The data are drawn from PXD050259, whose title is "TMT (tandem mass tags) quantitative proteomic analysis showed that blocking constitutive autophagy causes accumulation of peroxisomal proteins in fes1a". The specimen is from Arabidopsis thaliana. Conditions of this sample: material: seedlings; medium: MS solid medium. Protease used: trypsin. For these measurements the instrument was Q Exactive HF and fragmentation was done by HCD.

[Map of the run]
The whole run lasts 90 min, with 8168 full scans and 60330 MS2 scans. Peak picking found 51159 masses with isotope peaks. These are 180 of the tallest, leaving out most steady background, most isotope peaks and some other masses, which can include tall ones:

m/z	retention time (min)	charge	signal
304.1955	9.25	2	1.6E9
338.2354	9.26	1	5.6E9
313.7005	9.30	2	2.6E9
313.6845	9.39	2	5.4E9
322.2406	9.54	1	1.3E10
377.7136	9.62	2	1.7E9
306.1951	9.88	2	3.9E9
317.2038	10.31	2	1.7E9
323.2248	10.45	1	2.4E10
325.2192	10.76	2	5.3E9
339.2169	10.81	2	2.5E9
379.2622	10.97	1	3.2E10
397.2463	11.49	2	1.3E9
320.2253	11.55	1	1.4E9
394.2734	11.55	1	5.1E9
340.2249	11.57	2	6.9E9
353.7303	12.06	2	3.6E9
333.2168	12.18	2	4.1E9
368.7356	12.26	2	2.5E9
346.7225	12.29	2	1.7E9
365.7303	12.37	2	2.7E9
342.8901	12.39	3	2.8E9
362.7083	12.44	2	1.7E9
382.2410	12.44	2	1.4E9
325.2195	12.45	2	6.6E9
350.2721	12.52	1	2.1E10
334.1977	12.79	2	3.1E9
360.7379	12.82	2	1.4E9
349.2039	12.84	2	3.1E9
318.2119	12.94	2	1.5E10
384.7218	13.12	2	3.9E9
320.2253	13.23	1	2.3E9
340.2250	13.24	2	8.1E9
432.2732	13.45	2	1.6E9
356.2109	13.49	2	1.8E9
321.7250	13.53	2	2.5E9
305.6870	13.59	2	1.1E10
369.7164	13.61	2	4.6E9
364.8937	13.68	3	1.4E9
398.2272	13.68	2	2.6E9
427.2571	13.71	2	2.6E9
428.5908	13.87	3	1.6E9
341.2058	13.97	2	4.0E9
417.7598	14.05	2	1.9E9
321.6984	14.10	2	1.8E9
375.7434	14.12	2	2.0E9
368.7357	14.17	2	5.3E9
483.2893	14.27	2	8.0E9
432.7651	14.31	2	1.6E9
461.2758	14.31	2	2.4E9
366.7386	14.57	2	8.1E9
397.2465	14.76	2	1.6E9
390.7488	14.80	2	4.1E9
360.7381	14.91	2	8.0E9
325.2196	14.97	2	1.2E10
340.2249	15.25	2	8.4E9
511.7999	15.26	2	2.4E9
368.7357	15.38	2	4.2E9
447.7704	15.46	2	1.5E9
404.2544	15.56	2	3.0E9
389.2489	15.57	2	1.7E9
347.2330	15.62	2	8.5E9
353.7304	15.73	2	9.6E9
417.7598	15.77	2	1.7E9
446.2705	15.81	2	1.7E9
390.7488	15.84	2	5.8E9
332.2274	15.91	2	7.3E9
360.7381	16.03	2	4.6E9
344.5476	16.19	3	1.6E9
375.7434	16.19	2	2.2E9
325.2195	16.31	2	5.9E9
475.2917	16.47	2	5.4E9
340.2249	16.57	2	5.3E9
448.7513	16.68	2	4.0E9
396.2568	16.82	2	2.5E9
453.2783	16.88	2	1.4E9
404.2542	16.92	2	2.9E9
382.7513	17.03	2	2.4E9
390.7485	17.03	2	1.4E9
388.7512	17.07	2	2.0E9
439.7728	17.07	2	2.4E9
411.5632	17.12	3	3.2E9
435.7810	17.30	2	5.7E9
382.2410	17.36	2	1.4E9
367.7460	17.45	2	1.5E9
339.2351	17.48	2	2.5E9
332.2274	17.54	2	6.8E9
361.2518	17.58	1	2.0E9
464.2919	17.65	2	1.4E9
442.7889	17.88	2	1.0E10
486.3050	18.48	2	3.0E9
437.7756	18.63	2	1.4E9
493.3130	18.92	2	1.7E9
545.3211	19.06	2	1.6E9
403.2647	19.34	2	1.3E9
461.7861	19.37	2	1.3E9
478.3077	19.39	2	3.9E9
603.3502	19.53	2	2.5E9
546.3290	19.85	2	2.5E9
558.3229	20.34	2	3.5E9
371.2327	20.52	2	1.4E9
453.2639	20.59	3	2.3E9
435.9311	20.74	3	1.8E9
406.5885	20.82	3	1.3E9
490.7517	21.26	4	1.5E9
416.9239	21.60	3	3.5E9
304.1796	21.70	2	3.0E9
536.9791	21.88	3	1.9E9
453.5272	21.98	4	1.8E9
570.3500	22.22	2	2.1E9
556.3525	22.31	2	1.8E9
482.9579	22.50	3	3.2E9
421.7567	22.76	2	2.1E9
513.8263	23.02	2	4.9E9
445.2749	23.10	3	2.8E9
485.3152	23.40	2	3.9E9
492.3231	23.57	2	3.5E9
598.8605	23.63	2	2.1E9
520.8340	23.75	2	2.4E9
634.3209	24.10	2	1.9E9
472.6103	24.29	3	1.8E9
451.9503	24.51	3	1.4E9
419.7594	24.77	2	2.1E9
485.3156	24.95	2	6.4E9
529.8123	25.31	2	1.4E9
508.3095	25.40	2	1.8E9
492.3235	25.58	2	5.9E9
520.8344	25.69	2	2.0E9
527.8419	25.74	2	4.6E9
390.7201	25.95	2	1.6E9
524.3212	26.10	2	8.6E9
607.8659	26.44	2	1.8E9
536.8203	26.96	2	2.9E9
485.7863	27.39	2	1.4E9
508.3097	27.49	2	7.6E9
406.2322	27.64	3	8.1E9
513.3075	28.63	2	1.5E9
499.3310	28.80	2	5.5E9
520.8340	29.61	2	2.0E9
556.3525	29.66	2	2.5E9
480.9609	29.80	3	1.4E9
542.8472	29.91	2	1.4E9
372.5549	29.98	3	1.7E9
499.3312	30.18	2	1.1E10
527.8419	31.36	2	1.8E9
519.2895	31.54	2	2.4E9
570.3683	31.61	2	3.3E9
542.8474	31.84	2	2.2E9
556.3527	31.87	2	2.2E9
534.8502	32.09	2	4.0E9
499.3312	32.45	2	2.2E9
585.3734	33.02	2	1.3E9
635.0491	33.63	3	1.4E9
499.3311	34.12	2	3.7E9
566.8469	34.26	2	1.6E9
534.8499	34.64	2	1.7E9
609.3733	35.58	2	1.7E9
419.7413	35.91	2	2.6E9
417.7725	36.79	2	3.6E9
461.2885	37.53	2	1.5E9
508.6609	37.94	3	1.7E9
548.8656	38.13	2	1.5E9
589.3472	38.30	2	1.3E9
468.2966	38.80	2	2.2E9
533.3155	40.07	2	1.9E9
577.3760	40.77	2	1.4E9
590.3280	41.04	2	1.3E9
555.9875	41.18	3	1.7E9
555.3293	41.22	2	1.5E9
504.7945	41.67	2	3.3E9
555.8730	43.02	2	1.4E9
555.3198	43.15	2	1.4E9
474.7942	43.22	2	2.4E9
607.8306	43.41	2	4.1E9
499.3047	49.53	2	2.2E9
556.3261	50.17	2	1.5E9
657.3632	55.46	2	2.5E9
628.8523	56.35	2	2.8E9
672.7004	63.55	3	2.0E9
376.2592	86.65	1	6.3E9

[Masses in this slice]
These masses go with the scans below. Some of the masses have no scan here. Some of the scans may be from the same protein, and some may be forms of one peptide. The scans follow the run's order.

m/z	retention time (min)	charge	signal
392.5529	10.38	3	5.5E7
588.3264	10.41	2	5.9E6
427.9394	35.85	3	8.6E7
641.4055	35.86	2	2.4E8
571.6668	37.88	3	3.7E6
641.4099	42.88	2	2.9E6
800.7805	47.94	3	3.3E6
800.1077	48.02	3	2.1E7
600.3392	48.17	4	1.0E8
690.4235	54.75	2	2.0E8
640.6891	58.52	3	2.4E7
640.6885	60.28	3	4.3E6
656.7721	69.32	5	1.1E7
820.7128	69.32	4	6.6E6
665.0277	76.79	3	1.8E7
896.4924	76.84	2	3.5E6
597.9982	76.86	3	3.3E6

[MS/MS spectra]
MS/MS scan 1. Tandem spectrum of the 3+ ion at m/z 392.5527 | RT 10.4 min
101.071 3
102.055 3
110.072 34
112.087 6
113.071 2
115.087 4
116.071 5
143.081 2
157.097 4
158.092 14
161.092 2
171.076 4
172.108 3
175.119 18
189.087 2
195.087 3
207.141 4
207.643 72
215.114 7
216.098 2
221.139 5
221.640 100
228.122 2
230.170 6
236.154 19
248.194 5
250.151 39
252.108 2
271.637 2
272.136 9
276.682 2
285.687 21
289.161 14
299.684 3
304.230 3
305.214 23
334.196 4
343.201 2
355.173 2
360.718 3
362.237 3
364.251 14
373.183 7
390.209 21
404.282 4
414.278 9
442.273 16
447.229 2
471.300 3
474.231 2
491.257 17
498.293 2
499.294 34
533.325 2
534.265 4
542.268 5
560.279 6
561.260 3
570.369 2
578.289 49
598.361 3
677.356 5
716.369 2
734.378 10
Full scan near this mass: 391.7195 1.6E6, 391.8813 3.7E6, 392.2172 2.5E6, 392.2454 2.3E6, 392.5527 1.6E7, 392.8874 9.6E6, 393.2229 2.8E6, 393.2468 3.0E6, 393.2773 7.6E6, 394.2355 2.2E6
Interpretation: [+304.2071]-HGVSTTGGR - 99%
Source protein: Cysteine proteinase RD21A (RD21A, P43297)
What each peak is:
  110.07 Imm-H
  112.09 Imm-R-NH3
  157.10 internal GV
  158.09 y1-NH3
  161.09 internal ST-CO
  171.08 internal ST-H2O
  175.12 y1
  189.09 internal ST
  215.11 y2-NH3
  216.10 internal TGG
  221.64 b1(2+)
  250.15 b2(2+)
  272.14 y3-NH3
  289.16 y3
  299.68 b3(2+)
  305.21 whole tag
  334.20 b4-H2O(2+)
  343.20 b4(2+)
  373.18 y4-NH3
  390.21 y4
  414.28 a1
  442.27 b1
  471.30 a2
  474.23 y5-NH3
  491.26 y5
  499.29 b2
  560.28 y6-H2O
  561.26 y6-NH3
  570.37 a3
  578.29 y6
  598.36 b3
  677.36 y7
  716.37 y8-H2O
  734.38 y8

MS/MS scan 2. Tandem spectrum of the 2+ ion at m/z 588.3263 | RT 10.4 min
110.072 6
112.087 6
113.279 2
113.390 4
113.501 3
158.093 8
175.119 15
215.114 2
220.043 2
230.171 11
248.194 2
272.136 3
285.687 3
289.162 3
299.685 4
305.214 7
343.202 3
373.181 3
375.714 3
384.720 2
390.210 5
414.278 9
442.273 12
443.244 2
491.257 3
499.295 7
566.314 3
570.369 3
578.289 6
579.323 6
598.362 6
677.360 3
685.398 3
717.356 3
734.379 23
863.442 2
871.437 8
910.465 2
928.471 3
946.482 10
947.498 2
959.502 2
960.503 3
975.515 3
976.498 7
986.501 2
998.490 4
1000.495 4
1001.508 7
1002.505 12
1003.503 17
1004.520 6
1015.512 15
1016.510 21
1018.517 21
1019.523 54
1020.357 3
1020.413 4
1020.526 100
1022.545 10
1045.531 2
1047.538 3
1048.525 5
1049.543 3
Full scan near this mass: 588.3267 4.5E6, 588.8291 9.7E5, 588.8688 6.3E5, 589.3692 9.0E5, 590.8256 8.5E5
The same neutral mass as scan 1, in a different charge state and at about the same time. The peaks in common include that scan's b4(2+), y1, y3, y4, y5, y6, y7 and y8.
Interpretation: [+304.2071]-HGVSTTGGR - 99%
Source protein: Cysteine proteinase RD21A (RD21A, P43297)
What each peak is:
  110.07 Imm-H
  112.09 Imm-R-NH3
  158.09 y1-NH3
  175.12 y1
  215.11 y2-NH3
  272.14 y3-NH3
  289.16 y3
  305.21 whole tag
  343.20 b4(2+)
  373.18 y4-NH3
  384.72 b5-H2O(2+)
  390.21 y4
  414.28 a1
  442.27 b1
  491.26 y5
  499.30 b2
  570.37 a3
  578.29 y6
  579.32 precursor-H2O(2+)
  598.36 b3
  677.36 y7
  685.40 b4
  717.36 y8-NH3
  734.38 y8

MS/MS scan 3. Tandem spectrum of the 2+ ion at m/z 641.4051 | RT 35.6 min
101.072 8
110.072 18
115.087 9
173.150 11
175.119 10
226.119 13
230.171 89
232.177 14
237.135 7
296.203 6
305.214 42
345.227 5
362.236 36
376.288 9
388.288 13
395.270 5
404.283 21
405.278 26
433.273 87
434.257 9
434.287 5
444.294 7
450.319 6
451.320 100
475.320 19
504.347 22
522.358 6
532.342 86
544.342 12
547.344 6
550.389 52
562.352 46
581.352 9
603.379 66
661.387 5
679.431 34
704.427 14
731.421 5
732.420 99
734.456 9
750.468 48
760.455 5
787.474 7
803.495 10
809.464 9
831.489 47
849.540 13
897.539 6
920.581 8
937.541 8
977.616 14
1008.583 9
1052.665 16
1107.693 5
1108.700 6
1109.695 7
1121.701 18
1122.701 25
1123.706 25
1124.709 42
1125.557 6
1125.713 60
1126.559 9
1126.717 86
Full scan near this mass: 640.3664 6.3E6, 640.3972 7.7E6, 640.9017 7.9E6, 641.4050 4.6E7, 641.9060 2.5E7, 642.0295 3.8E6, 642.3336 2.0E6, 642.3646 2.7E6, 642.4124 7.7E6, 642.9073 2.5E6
Interpretation: [+304.2071]-GAVAEVK[+304.2071] - 99%
Source protein: Cysteine proteinase RD21A (RD21A, P43297) (or a close relative)
What each peak is:
  305.21 whole tag
  362.24 b1
  405.28 a2
  433.27 b2
  451.32 y1
  504.35 a3
  532.34 b3
  550.39 y2
  603.38 b4
  679.43 y3
  704.43 a5
  732.42 b5
  750.47 y4
  803.50 a6
  831.49 b6
  849.54 y5
  920.58 y6
Looks chimeric with: [+304.2071]-VASPQQAQEVHVAVR [z=3] - y1 175.12, y3 345.23, y4 444.29, b2 475.32, b3 562.35, y5 581.35, y7 809.46

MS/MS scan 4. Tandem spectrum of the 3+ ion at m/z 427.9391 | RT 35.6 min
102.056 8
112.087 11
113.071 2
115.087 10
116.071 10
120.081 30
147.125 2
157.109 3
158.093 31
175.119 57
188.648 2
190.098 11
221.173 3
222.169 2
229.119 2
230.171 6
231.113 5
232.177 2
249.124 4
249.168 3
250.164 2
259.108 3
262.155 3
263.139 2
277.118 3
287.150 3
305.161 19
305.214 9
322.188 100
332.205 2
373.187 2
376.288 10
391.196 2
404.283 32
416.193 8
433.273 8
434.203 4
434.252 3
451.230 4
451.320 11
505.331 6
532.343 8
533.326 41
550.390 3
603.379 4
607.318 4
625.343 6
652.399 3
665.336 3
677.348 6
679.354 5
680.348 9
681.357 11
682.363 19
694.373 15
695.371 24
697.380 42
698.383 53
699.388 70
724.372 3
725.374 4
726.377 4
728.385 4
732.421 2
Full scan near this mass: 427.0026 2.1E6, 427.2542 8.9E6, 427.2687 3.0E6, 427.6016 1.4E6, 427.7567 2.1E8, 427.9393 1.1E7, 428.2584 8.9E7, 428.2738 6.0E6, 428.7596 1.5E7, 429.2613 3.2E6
Same neutral mass as scan 3, at another charge and at about the same time. Recurring here: scan 3's b2, b3, b4, b5, y1 and y2.
Interpretation: [+304.2071]-GAVAEVK[+304.2071] - 90%
Source protein: Cysteine proteinase RD21A (RD21A, P43297) (or a close relative)
What each peak is:
  102.06 Imm-E
  305.21 whole tag
  433.27 b2
  451.32 y1
  532.34 b3
  550.39 y2
  603.38 b4
  732.42 b5

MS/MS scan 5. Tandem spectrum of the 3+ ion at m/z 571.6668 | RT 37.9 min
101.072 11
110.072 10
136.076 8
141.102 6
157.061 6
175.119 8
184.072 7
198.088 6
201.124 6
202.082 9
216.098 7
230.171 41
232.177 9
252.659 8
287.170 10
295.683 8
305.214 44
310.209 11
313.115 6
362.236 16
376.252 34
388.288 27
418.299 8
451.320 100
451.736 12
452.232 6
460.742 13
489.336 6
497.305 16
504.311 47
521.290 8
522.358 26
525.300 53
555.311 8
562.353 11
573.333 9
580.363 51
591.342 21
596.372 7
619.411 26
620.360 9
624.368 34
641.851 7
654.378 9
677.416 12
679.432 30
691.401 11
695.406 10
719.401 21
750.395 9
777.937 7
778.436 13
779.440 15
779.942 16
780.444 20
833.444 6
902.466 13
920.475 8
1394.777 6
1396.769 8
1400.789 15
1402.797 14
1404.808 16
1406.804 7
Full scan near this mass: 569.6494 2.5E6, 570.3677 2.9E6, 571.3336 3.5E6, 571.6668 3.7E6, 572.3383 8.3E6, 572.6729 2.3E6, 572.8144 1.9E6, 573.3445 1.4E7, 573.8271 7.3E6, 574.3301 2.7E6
Interpretation: [+304.2071]-AQSQNSLVEK[+304.2071] selected as M+1 - 99%
Source protein: Cysteine proteinase RD21A (RD21A, P43297)
What each peak is:
  101.07 Imm-Q
  305.21 whole tag
  376.25 b1
  451.32 y1
  504.31 b2
  562.35 y2-H2O
  573.33 b3-H2O
  580.36 y2
  591.34 b3
  679.43 y3
  719.40 b4
  833.44 b5
  902.47 b6-H2O
  920.48 b6

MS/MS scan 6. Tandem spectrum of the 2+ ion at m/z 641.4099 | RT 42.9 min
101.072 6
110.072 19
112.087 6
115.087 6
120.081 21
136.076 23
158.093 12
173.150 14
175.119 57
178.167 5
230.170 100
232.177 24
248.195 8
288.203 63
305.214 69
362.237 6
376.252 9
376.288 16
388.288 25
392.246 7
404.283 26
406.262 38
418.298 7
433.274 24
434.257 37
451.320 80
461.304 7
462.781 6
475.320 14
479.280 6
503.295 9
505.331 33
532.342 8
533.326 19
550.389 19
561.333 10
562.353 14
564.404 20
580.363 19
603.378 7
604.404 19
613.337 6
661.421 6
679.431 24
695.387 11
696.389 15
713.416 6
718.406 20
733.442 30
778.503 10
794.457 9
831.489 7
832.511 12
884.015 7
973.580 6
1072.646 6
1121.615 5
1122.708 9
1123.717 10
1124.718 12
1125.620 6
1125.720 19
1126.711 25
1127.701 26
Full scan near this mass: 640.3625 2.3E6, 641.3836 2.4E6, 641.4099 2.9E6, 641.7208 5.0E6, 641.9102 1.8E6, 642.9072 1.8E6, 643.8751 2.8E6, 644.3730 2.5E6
Same precursor as scan 3, but 7 min later. Shared peaks include that scan's b1, b2, b3, b4, b6, y1, y2 and y3.
Interpretation: [+304.2071]-GAVAEVK[+304.2071] - 90%
Source protein: Cysteine proteinase RD21A (RD21A, P43297) (or a close relative)
What each peak is:
  305.21 whole tag
  362.24 b1
  433.27 b2
  451.32 y1
  532.34 b3
  550.39 y2
  603.38 b4
  661.42 y3-H2O
  679.43 y3
  733.44 y4-NH3
  831.49 b6
  832.51 y5-NH3

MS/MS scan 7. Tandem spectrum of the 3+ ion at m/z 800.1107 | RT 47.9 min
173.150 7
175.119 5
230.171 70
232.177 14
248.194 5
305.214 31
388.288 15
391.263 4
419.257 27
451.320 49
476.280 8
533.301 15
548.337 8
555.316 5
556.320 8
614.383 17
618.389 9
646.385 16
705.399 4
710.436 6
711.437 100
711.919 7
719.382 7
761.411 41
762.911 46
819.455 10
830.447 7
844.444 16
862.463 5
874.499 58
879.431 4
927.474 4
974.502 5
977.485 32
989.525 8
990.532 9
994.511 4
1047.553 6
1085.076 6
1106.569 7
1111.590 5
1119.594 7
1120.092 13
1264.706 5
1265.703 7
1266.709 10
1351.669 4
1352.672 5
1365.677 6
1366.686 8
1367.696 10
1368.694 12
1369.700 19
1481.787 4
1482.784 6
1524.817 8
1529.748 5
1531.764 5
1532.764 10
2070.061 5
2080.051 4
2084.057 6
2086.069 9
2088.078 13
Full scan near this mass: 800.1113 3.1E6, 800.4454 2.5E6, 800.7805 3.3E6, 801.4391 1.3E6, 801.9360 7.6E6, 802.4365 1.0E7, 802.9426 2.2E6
Interpretation: [+304.2071]-NGGIDTDK[+304.2071]DYPYK[+304.2071] - 99%
Source protein: Cysteine proteinase RD21A (RD21A, P43297)
What each peak is:
  305.21 whole tag
  391.26 a1
  419.26 b1
  451.32 y1
  476.28 b2
  533.30 b3
  548.34 internal DK[+304.2071]
  614.38 y2
  618.39 a4
  646.39 b4
  705.40 b8(2+)
  711.44 y3
  761.41 b5
  762.91 b9(2+)
  819.46 y8(2+)
  844.44 b10(2+)
  862.46 b6
  874.50 y4
  974.50 b12(2+)
  977.49 b7
  989.53 y5
  990.53 y12(2+)
  1524.82 b9

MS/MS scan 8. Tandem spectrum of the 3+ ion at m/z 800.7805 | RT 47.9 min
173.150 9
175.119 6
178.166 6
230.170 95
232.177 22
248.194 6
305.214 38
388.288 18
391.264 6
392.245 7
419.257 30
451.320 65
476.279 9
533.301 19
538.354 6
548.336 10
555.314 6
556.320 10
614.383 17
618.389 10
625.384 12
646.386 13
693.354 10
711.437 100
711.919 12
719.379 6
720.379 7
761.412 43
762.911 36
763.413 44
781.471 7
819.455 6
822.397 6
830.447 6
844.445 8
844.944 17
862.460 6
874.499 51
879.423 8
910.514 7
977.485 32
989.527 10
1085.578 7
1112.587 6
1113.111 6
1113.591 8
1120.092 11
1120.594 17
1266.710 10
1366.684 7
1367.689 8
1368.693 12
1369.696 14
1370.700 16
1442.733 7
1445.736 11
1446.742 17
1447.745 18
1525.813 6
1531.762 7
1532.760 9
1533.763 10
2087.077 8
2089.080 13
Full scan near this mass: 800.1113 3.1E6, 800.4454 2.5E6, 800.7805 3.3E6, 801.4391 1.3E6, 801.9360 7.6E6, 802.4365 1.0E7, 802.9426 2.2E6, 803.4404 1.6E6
Interpretation: [+304.2071]-NGGIDTDK[+304.2071]DYPYK[+304.2071] selected as M+2 - 99%
Source protein: Cysteine proteinase RD21A (RD21A, P43297)
What each peak is:
  305.21 whole tag
  391.26 a1
  419.26 b1
  451.32 y1
  476.28 b2
  533.30 b3
  548.34 internal DK[+304.2071]
  614.38 y2
  618.39 a4
  646.39 b4
  711.44 y3
  761.41 b5
  762.91 b9(2+)
  763.41 b9(2+) iso1
  819.46 y8(2+)
  844.45 b10(2+)
  844.94 b10(2+) iso1
  862.46 b6
  874.50 y4
  977.49 b7
  989.53 y5

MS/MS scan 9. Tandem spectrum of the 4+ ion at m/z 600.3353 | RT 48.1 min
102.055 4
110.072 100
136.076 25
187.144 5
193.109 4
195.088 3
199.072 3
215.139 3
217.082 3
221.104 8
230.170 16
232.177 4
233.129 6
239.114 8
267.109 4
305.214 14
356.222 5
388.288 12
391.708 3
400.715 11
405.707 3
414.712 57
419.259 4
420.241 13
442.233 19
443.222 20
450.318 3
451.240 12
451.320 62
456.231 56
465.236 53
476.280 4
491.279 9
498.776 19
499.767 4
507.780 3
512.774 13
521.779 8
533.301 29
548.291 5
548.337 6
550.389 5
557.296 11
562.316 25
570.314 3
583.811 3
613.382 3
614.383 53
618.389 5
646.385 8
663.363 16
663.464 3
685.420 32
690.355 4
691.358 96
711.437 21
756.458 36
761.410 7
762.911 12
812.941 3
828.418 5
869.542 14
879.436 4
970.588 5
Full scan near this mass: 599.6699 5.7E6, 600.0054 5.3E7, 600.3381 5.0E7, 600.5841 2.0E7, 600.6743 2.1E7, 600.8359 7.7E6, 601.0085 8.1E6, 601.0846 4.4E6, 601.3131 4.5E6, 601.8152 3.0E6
The same neutral mass as scan 7, in a different charge state and at about the same time. The peaks in common include that scan's b2, b3, b4, b5, b9(2+), y1, y2 and y3.
Interpretation: [+304.2071]-NGGIDTDK[+304.2071]DYPYK[+304.2071] - 99%
Source protein: Cysteine proteinase RD21A (RD21A, P43297)
What each peak is:
  136.08 Imm-Y
  305.21 whole tag
  356.22 y3(2+)
  419.26 b1
  451.32 y1
  476.28 b2
  533.30 b3
  614.38 y2
  618.39 a4
  646.39 b4
  663.36 internal DK[+304.2071]D
  711.44 y3
  761.41 b5
  762.91 b9(2+)
Looks chimeric with: [+304.2071]-DAAEHTLAAYK[+304.2071] [z=3] - b2 491.28, b3 562.32, y3 685.42, b4 691.36, y4 756.46, b5 828.42, y5 869.54, y6 970.59

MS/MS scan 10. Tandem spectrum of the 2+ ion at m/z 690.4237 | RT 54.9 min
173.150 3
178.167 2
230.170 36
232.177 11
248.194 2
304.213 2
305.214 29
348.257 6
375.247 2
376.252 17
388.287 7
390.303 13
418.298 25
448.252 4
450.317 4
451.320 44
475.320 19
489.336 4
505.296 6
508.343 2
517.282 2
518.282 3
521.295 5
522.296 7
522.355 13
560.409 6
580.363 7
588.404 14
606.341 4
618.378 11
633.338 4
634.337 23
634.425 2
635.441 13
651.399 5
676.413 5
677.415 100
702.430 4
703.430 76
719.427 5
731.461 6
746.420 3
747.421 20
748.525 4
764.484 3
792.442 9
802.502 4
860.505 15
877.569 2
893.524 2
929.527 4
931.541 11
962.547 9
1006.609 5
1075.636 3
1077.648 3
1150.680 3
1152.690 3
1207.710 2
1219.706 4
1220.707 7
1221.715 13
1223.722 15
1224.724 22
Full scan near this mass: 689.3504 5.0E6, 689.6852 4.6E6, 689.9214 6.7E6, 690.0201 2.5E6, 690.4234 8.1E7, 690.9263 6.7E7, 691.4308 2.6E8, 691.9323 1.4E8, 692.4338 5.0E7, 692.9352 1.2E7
Interpretation: [+304.2071]-LGLDPEK[+304.2071] - 99%
Source protein: 3-ketoacyl-CoA thiolase 2, peroxisomal (PED1, Q56WD9) (or a close relative)
What each peak is:
  305.21 whole tag
  390.30 a1
  418.30 b1
  451.32 y1
  475.32 b2
  560.41 a3
  580.36 y2
  588.40 b3
  677.42 y3
  703.43 b4
  792.44 y4
  929.53 b6
  962.55 y6

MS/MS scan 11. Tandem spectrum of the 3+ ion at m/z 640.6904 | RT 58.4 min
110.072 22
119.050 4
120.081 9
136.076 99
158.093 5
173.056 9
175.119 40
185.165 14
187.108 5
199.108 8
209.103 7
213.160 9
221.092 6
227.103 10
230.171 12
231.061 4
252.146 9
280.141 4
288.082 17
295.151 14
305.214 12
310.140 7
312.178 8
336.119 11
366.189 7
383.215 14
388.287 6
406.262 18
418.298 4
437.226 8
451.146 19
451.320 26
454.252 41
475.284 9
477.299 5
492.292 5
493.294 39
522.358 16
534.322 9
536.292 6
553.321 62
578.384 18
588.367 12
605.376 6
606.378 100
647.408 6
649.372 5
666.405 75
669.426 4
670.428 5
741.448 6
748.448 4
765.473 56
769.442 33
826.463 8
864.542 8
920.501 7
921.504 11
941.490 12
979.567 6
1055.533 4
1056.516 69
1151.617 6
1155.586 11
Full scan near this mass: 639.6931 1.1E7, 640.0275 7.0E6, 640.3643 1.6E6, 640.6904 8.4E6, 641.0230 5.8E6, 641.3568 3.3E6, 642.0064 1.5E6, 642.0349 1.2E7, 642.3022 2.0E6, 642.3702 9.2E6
Interpretation: [+304.2071]-TSLYGDDVVIVAAHR - 99%
Source protein: 3-ketoacyl-CoA thiolase 2, peroxisomal (PED1, Q56WD9)
What each peak is:
  110.07 Imm-H
  136.08 Imm-Y
  158.09 y1-NH3
  173.06 internal GD
  175.12 y1
  185.17 internal VI-CO
  209.10 internal AH
  213.16 internal VI
  221.09 internal YG
  231.06 internal DD
  280.14 internal AAH
  288.08 internal GDD
  295.15 y2-NH3
  305.21 whole tag
  312.18 y2
  336.12 internal YGD
  366.19 y3-NH3
  383.22 y3
  406.26 b1
  437.23 y4-NH3
  451.15 internal YGDD
  454.25 y4
  475.28 b2-H2O
  493.29 b2
  536.29 y5-NH3
  553.32 y5
  578.38 a3
  588.37 b3-H2O
  606.38 b3
  649.37 y6-NH3
  666.41 y6
  741.45 a4
  748.45 y7-NH3
  765.47 y7
  769.44 b4
  826.46 b5
  864.54 y8
  941.49 b6
  979.57 y9
  1056.52 b7
  1151.62 y11
  1155.59 b8

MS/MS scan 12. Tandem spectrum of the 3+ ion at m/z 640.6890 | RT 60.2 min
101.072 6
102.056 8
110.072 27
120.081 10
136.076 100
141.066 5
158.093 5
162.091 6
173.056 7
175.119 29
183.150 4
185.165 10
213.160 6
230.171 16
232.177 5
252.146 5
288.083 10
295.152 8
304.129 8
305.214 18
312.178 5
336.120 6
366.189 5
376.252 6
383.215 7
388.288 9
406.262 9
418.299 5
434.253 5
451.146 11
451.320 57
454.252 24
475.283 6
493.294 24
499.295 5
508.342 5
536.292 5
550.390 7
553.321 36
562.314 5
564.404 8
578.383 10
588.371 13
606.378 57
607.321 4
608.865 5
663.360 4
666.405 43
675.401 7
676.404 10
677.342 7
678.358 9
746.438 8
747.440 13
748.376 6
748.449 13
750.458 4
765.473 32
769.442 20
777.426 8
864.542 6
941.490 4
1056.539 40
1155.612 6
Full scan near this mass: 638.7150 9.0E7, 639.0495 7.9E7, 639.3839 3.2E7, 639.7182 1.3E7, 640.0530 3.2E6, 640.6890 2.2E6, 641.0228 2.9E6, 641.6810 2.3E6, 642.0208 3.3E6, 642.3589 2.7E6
Same precursor as scan 11, but 2 min later. The peaks in common include scan 11's y1, y2, y3, y4, y5, y6, y7 and y8.
Interpretation: [+304.2071]-TSLYGDDVVIVAAHR - 99%
Source protein: 3-ketoacyl-CoA thiolase 2, peroxisomal (PED1, Q56WD9)
What each peak is:
  110.07 Imm-H
  136.08 Imm-Y
  158.09 y1-NH3
  173.06 internal GD
  175.12 y1
  185.17 internal VI-CO
  213.16 internal VI
  288.08 internal GDD
  295.15 y2-NH3
  305.21 whole tag
  312.18 y2
  336.12 internal YGD
  366.19 y3-NH3
  383.22 y3
  406.26 b1
  451.15 internal YGDD
  454.25 y4
  475.28 b2-H2O
  493.29 b2
  536.29 y5-NH3
  553.32 y5
  578.38 a3
  588.37 b3-H2O
  606.38 b3
  666.41 y6
  748.45 y7-NH3
  765.47 y7
  769.44 b4
  864.54 y8
  941.49 b6

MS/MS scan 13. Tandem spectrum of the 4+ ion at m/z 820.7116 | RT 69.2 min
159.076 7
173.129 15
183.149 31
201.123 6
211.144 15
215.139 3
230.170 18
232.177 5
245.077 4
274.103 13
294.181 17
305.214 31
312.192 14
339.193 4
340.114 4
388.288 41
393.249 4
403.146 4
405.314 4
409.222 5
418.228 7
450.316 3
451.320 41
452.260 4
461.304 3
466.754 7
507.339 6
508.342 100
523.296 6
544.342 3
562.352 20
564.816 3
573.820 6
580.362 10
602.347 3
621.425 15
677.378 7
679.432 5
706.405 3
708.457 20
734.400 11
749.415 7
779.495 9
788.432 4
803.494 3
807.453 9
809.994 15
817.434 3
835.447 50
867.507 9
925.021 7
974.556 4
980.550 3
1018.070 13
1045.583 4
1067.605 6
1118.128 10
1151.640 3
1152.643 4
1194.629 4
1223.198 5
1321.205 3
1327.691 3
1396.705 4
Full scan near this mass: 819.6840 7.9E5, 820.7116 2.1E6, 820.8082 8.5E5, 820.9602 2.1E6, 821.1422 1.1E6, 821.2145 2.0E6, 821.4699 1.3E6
Interpretation: TGDEK[+304.2071]PITVSVDDGIRPTTTLASLGK[+304.2071] - 99%
Source protein: 3-ketoacyl-CoA thiolase 2, peroxisomal (PED1, Q56WD9)
What each peak is:
  159.08 b2
  173.13 internal TV-CO
  183.15 internal PI-CO
  201.12 internal TV
  211.14 internal PI
  215.14 internal IT
  245.08 internal DE
  274.10 b3
  294.18 internal PIT-H2O
  305.21 whole tag
  312.19 internal PIT
  403.15 b4
  409.22 b5-H2O(2+)
  418.23 b5(2+)
  451.32 y1
  466.75 b6(2+)
  508.34 y2
  523.30 b7(2+)
  544.34 internal EK[+304.2071]-H2O
  562.35 internal EK[+304.2071]
  564.82 b8-H2O(2+)
  573.82 b8(2+)
  621.43 y3
  677.38 internal DEK[+304.2071]
  708.46 y4
  734.40 internal GDEK[+304.2071]
  779.50 y5
  807.45 a5
  809.99 y13(2+)
  817.43 b5-H2O
  835.45 b5
  867.51 y14(2+)
  925.02 y15(2+)
  974.56 y16(2+)
  1018.07 y17(2+)
  1045.58 b7
  1067.61 y18(2+)
  1118.13 y19(2+)
  1194.63 b20(2+)
  1223.20 y21(2+)
  1321.21 b23-H2O(2+)

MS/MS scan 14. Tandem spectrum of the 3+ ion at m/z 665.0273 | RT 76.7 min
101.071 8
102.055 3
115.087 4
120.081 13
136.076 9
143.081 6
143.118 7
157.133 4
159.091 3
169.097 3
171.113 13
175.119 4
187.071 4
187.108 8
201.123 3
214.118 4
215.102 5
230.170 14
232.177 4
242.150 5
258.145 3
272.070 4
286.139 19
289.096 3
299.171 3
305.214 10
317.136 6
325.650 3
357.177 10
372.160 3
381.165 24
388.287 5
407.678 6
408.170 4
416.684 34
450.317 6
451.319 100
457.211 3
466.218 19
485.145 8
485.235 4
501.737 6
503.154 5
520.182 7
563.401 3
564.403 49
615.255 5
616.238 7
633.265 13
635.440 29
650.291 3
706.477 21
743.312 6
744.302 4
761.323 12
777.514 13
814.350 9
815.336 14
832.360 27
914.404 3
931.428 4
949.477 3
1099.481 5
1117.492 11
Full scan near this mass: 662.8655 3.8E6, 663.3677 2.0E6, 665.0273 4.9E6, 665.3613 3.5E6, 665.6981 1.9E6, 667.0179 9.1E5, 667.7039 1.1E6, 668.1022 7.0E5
Interpretation: QC[+57.0215]SSGLQAVADVAAAIK[+304.2071] - 99%
Source protein: 3-ketoacyl-CoA thiolase 2, peroxisomal (PED1, Q56WD9) (or a close relative)
What each peak is:
  101.07 a1
  115.09 internal AA-CO
  143.08 internal AA
  143.12 internal GL-CO
  171.11 internal GL
  187.07 internal AD
  187.11 internal DV-CO
  214.12 internal AAA
  215.10 internal DV
  242.15 internal LQ
  258.15 internal SGL
  272.07 b2-NH3
  286.14 internal VAD
  289.10 b2
  299.17 internal GLQ
  305.21 whole tag
  357.18 internal AVAD
  451.32 y1
  503.15 b5-NH3
  520.18 b5
  564.40 y2
  615.26 b6-H2O
  616.24 b6-NH3
  633.27 b6
  635.44 y3
  706.48 y4
  743.31 b7-H2O
  744.30 b7-NH3
  761.32 b7
  777.51 y5
  814.35 b8-H2O
  815.34 b8-NH3
  832.36 b8
  914.40 b9-NH3
  931.43 b9
  1099.48 b11-H2O
  1117.49 b11

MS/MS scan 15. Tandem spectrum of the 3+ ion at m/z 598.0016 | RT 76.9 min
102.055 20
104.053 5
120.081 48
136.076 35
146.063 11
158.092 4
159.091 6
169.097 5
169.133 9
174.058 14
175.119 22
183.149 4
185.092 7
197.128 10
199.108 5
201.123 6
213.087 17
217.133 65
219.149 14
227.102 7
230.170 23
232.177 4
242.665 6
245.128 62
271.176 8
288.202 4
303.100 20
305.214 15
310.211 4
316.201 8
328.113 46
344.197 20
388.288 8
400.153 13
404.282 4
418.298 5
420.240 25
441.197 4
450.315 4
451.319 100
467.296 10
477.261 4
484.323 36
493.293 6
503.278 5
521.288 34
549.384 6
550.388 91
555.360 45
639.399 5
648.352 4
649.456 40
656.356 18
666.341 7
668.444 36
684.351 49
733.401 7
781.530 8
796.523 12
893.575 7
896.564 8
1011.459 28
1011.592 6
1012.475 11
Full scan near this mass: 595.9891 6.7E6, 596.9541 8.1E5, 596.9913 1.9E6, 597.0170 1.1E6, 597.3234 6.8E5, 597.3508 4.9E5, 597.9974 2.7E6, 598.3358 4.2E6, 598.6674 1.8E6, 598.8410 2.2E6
Interpretation: [+304.2071]-DTYPDDLLAPVLR - 99%
Source protein: 3-ketoacyl-CoA thiolase 2, peroxisomal (PED1, Q56WD9)
What each peak is:
  136.08 Imm-Y
  158.09 y1-NH3
  175.12 y1
  242.67 y4(2+)
  271.18 y2-NH3
  288.20 y2
  305.21 whole tag
  310.21 internal PVL
  328.11 internal PDD
  420.24 b1
  441.20 internal PDDL
  467.30 y4-NH3
  484.32 y4
  493.29 a2
  503.28 b2-H2O
  521.29 b2
  555.36 y5
  656.36 a3
  666.34 b3-H2O
  668.44 y6
  684.35 b3
  781.53 y7
  1011.46 b6

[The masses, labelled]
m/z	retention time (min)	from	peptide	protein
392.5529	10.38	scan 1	[+304.2071]-HGVSTTGGR	RD21A
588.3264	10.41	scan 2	[+304.2071]-HGVSTTGGR	RD21A
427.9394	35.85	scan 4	[+304.2071]-GAVAEVK[+304.2071]	RD21A (or a close relative)
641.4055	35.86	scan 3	[+304.2071]-GAVAEVK[+304.2071]	RD21A (or a close relative)
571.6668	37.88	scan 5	[+304.2071]-AQSQNSLVEK[+304.2071] selected as M+1	RD21A
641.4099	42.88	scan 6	[+304.2071]-GAVAEVK[+304.2071]	RD21A (or a close relative)
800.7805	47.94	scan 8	[+304.2071]-NGGIDTDK[+304.2071]DYPYK[+304.2071] selected as M+2	RD21A
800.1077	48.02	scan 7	[+304.2071]-NGGIDTDK[+304.2071]DYPYK[+304.2071]	RD21A
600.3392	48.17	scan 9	[+304.2071]-NGGIDTDK[+304.2071]DYPYK[+304.2071]	RD21A
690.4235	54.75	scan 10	[+304.2071]-LGLDPEK[+304.2071]	PED1 (or a close relative)
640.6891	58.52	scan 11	[+304.2071]-TSLYGDDVVIVAAHR	PED1
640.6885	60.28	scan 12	[+304.2071]-TSLYGDDVVIVAAHR	PED1
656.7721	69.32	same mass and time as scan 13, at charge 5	TGDEK[+304.2071]PITVSVDDGIRPTTTLASLGK[+304.2071]	PED1
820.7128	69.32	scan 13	TGDEK[+304.2071]PITVSVDDGIRPTTTLASLGK[+304.2071]	PED1
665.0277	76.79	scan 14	QC[+57.0215]SSGLQAVADVAAAIK[+304.2071]	PED1 (or a close relative)
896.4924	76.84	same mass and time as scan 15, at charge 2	[+304.2071]-DTYPDDLLAPVLR	PED1
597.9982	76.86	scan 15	[+304.2071]-DTYPDDLLAPVLR	PED1

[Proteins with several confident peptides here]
- Scans 1, 2, 3, 4, 5, 6, 7, 8 and 9: 4 peptides of Cysteine proteinase RD21A (RD21A, P43297). These scans cover residues 33-41, 60-69, 147-153 and 215-227 of its 462 residues. 1 of the peptides could also come from a close relative.
- Scans 10, 11, 12, 13, 14 and 15: 5 peptides of 3-ketoacyl-CoA thiolase 2, peroxisomal (PED1, Q56WD9). These scans cover residues 45-59, 72-84, 137-153, 250-275 and 375-381 of its 462 residues. 2 of the peptides could also come from a close relative.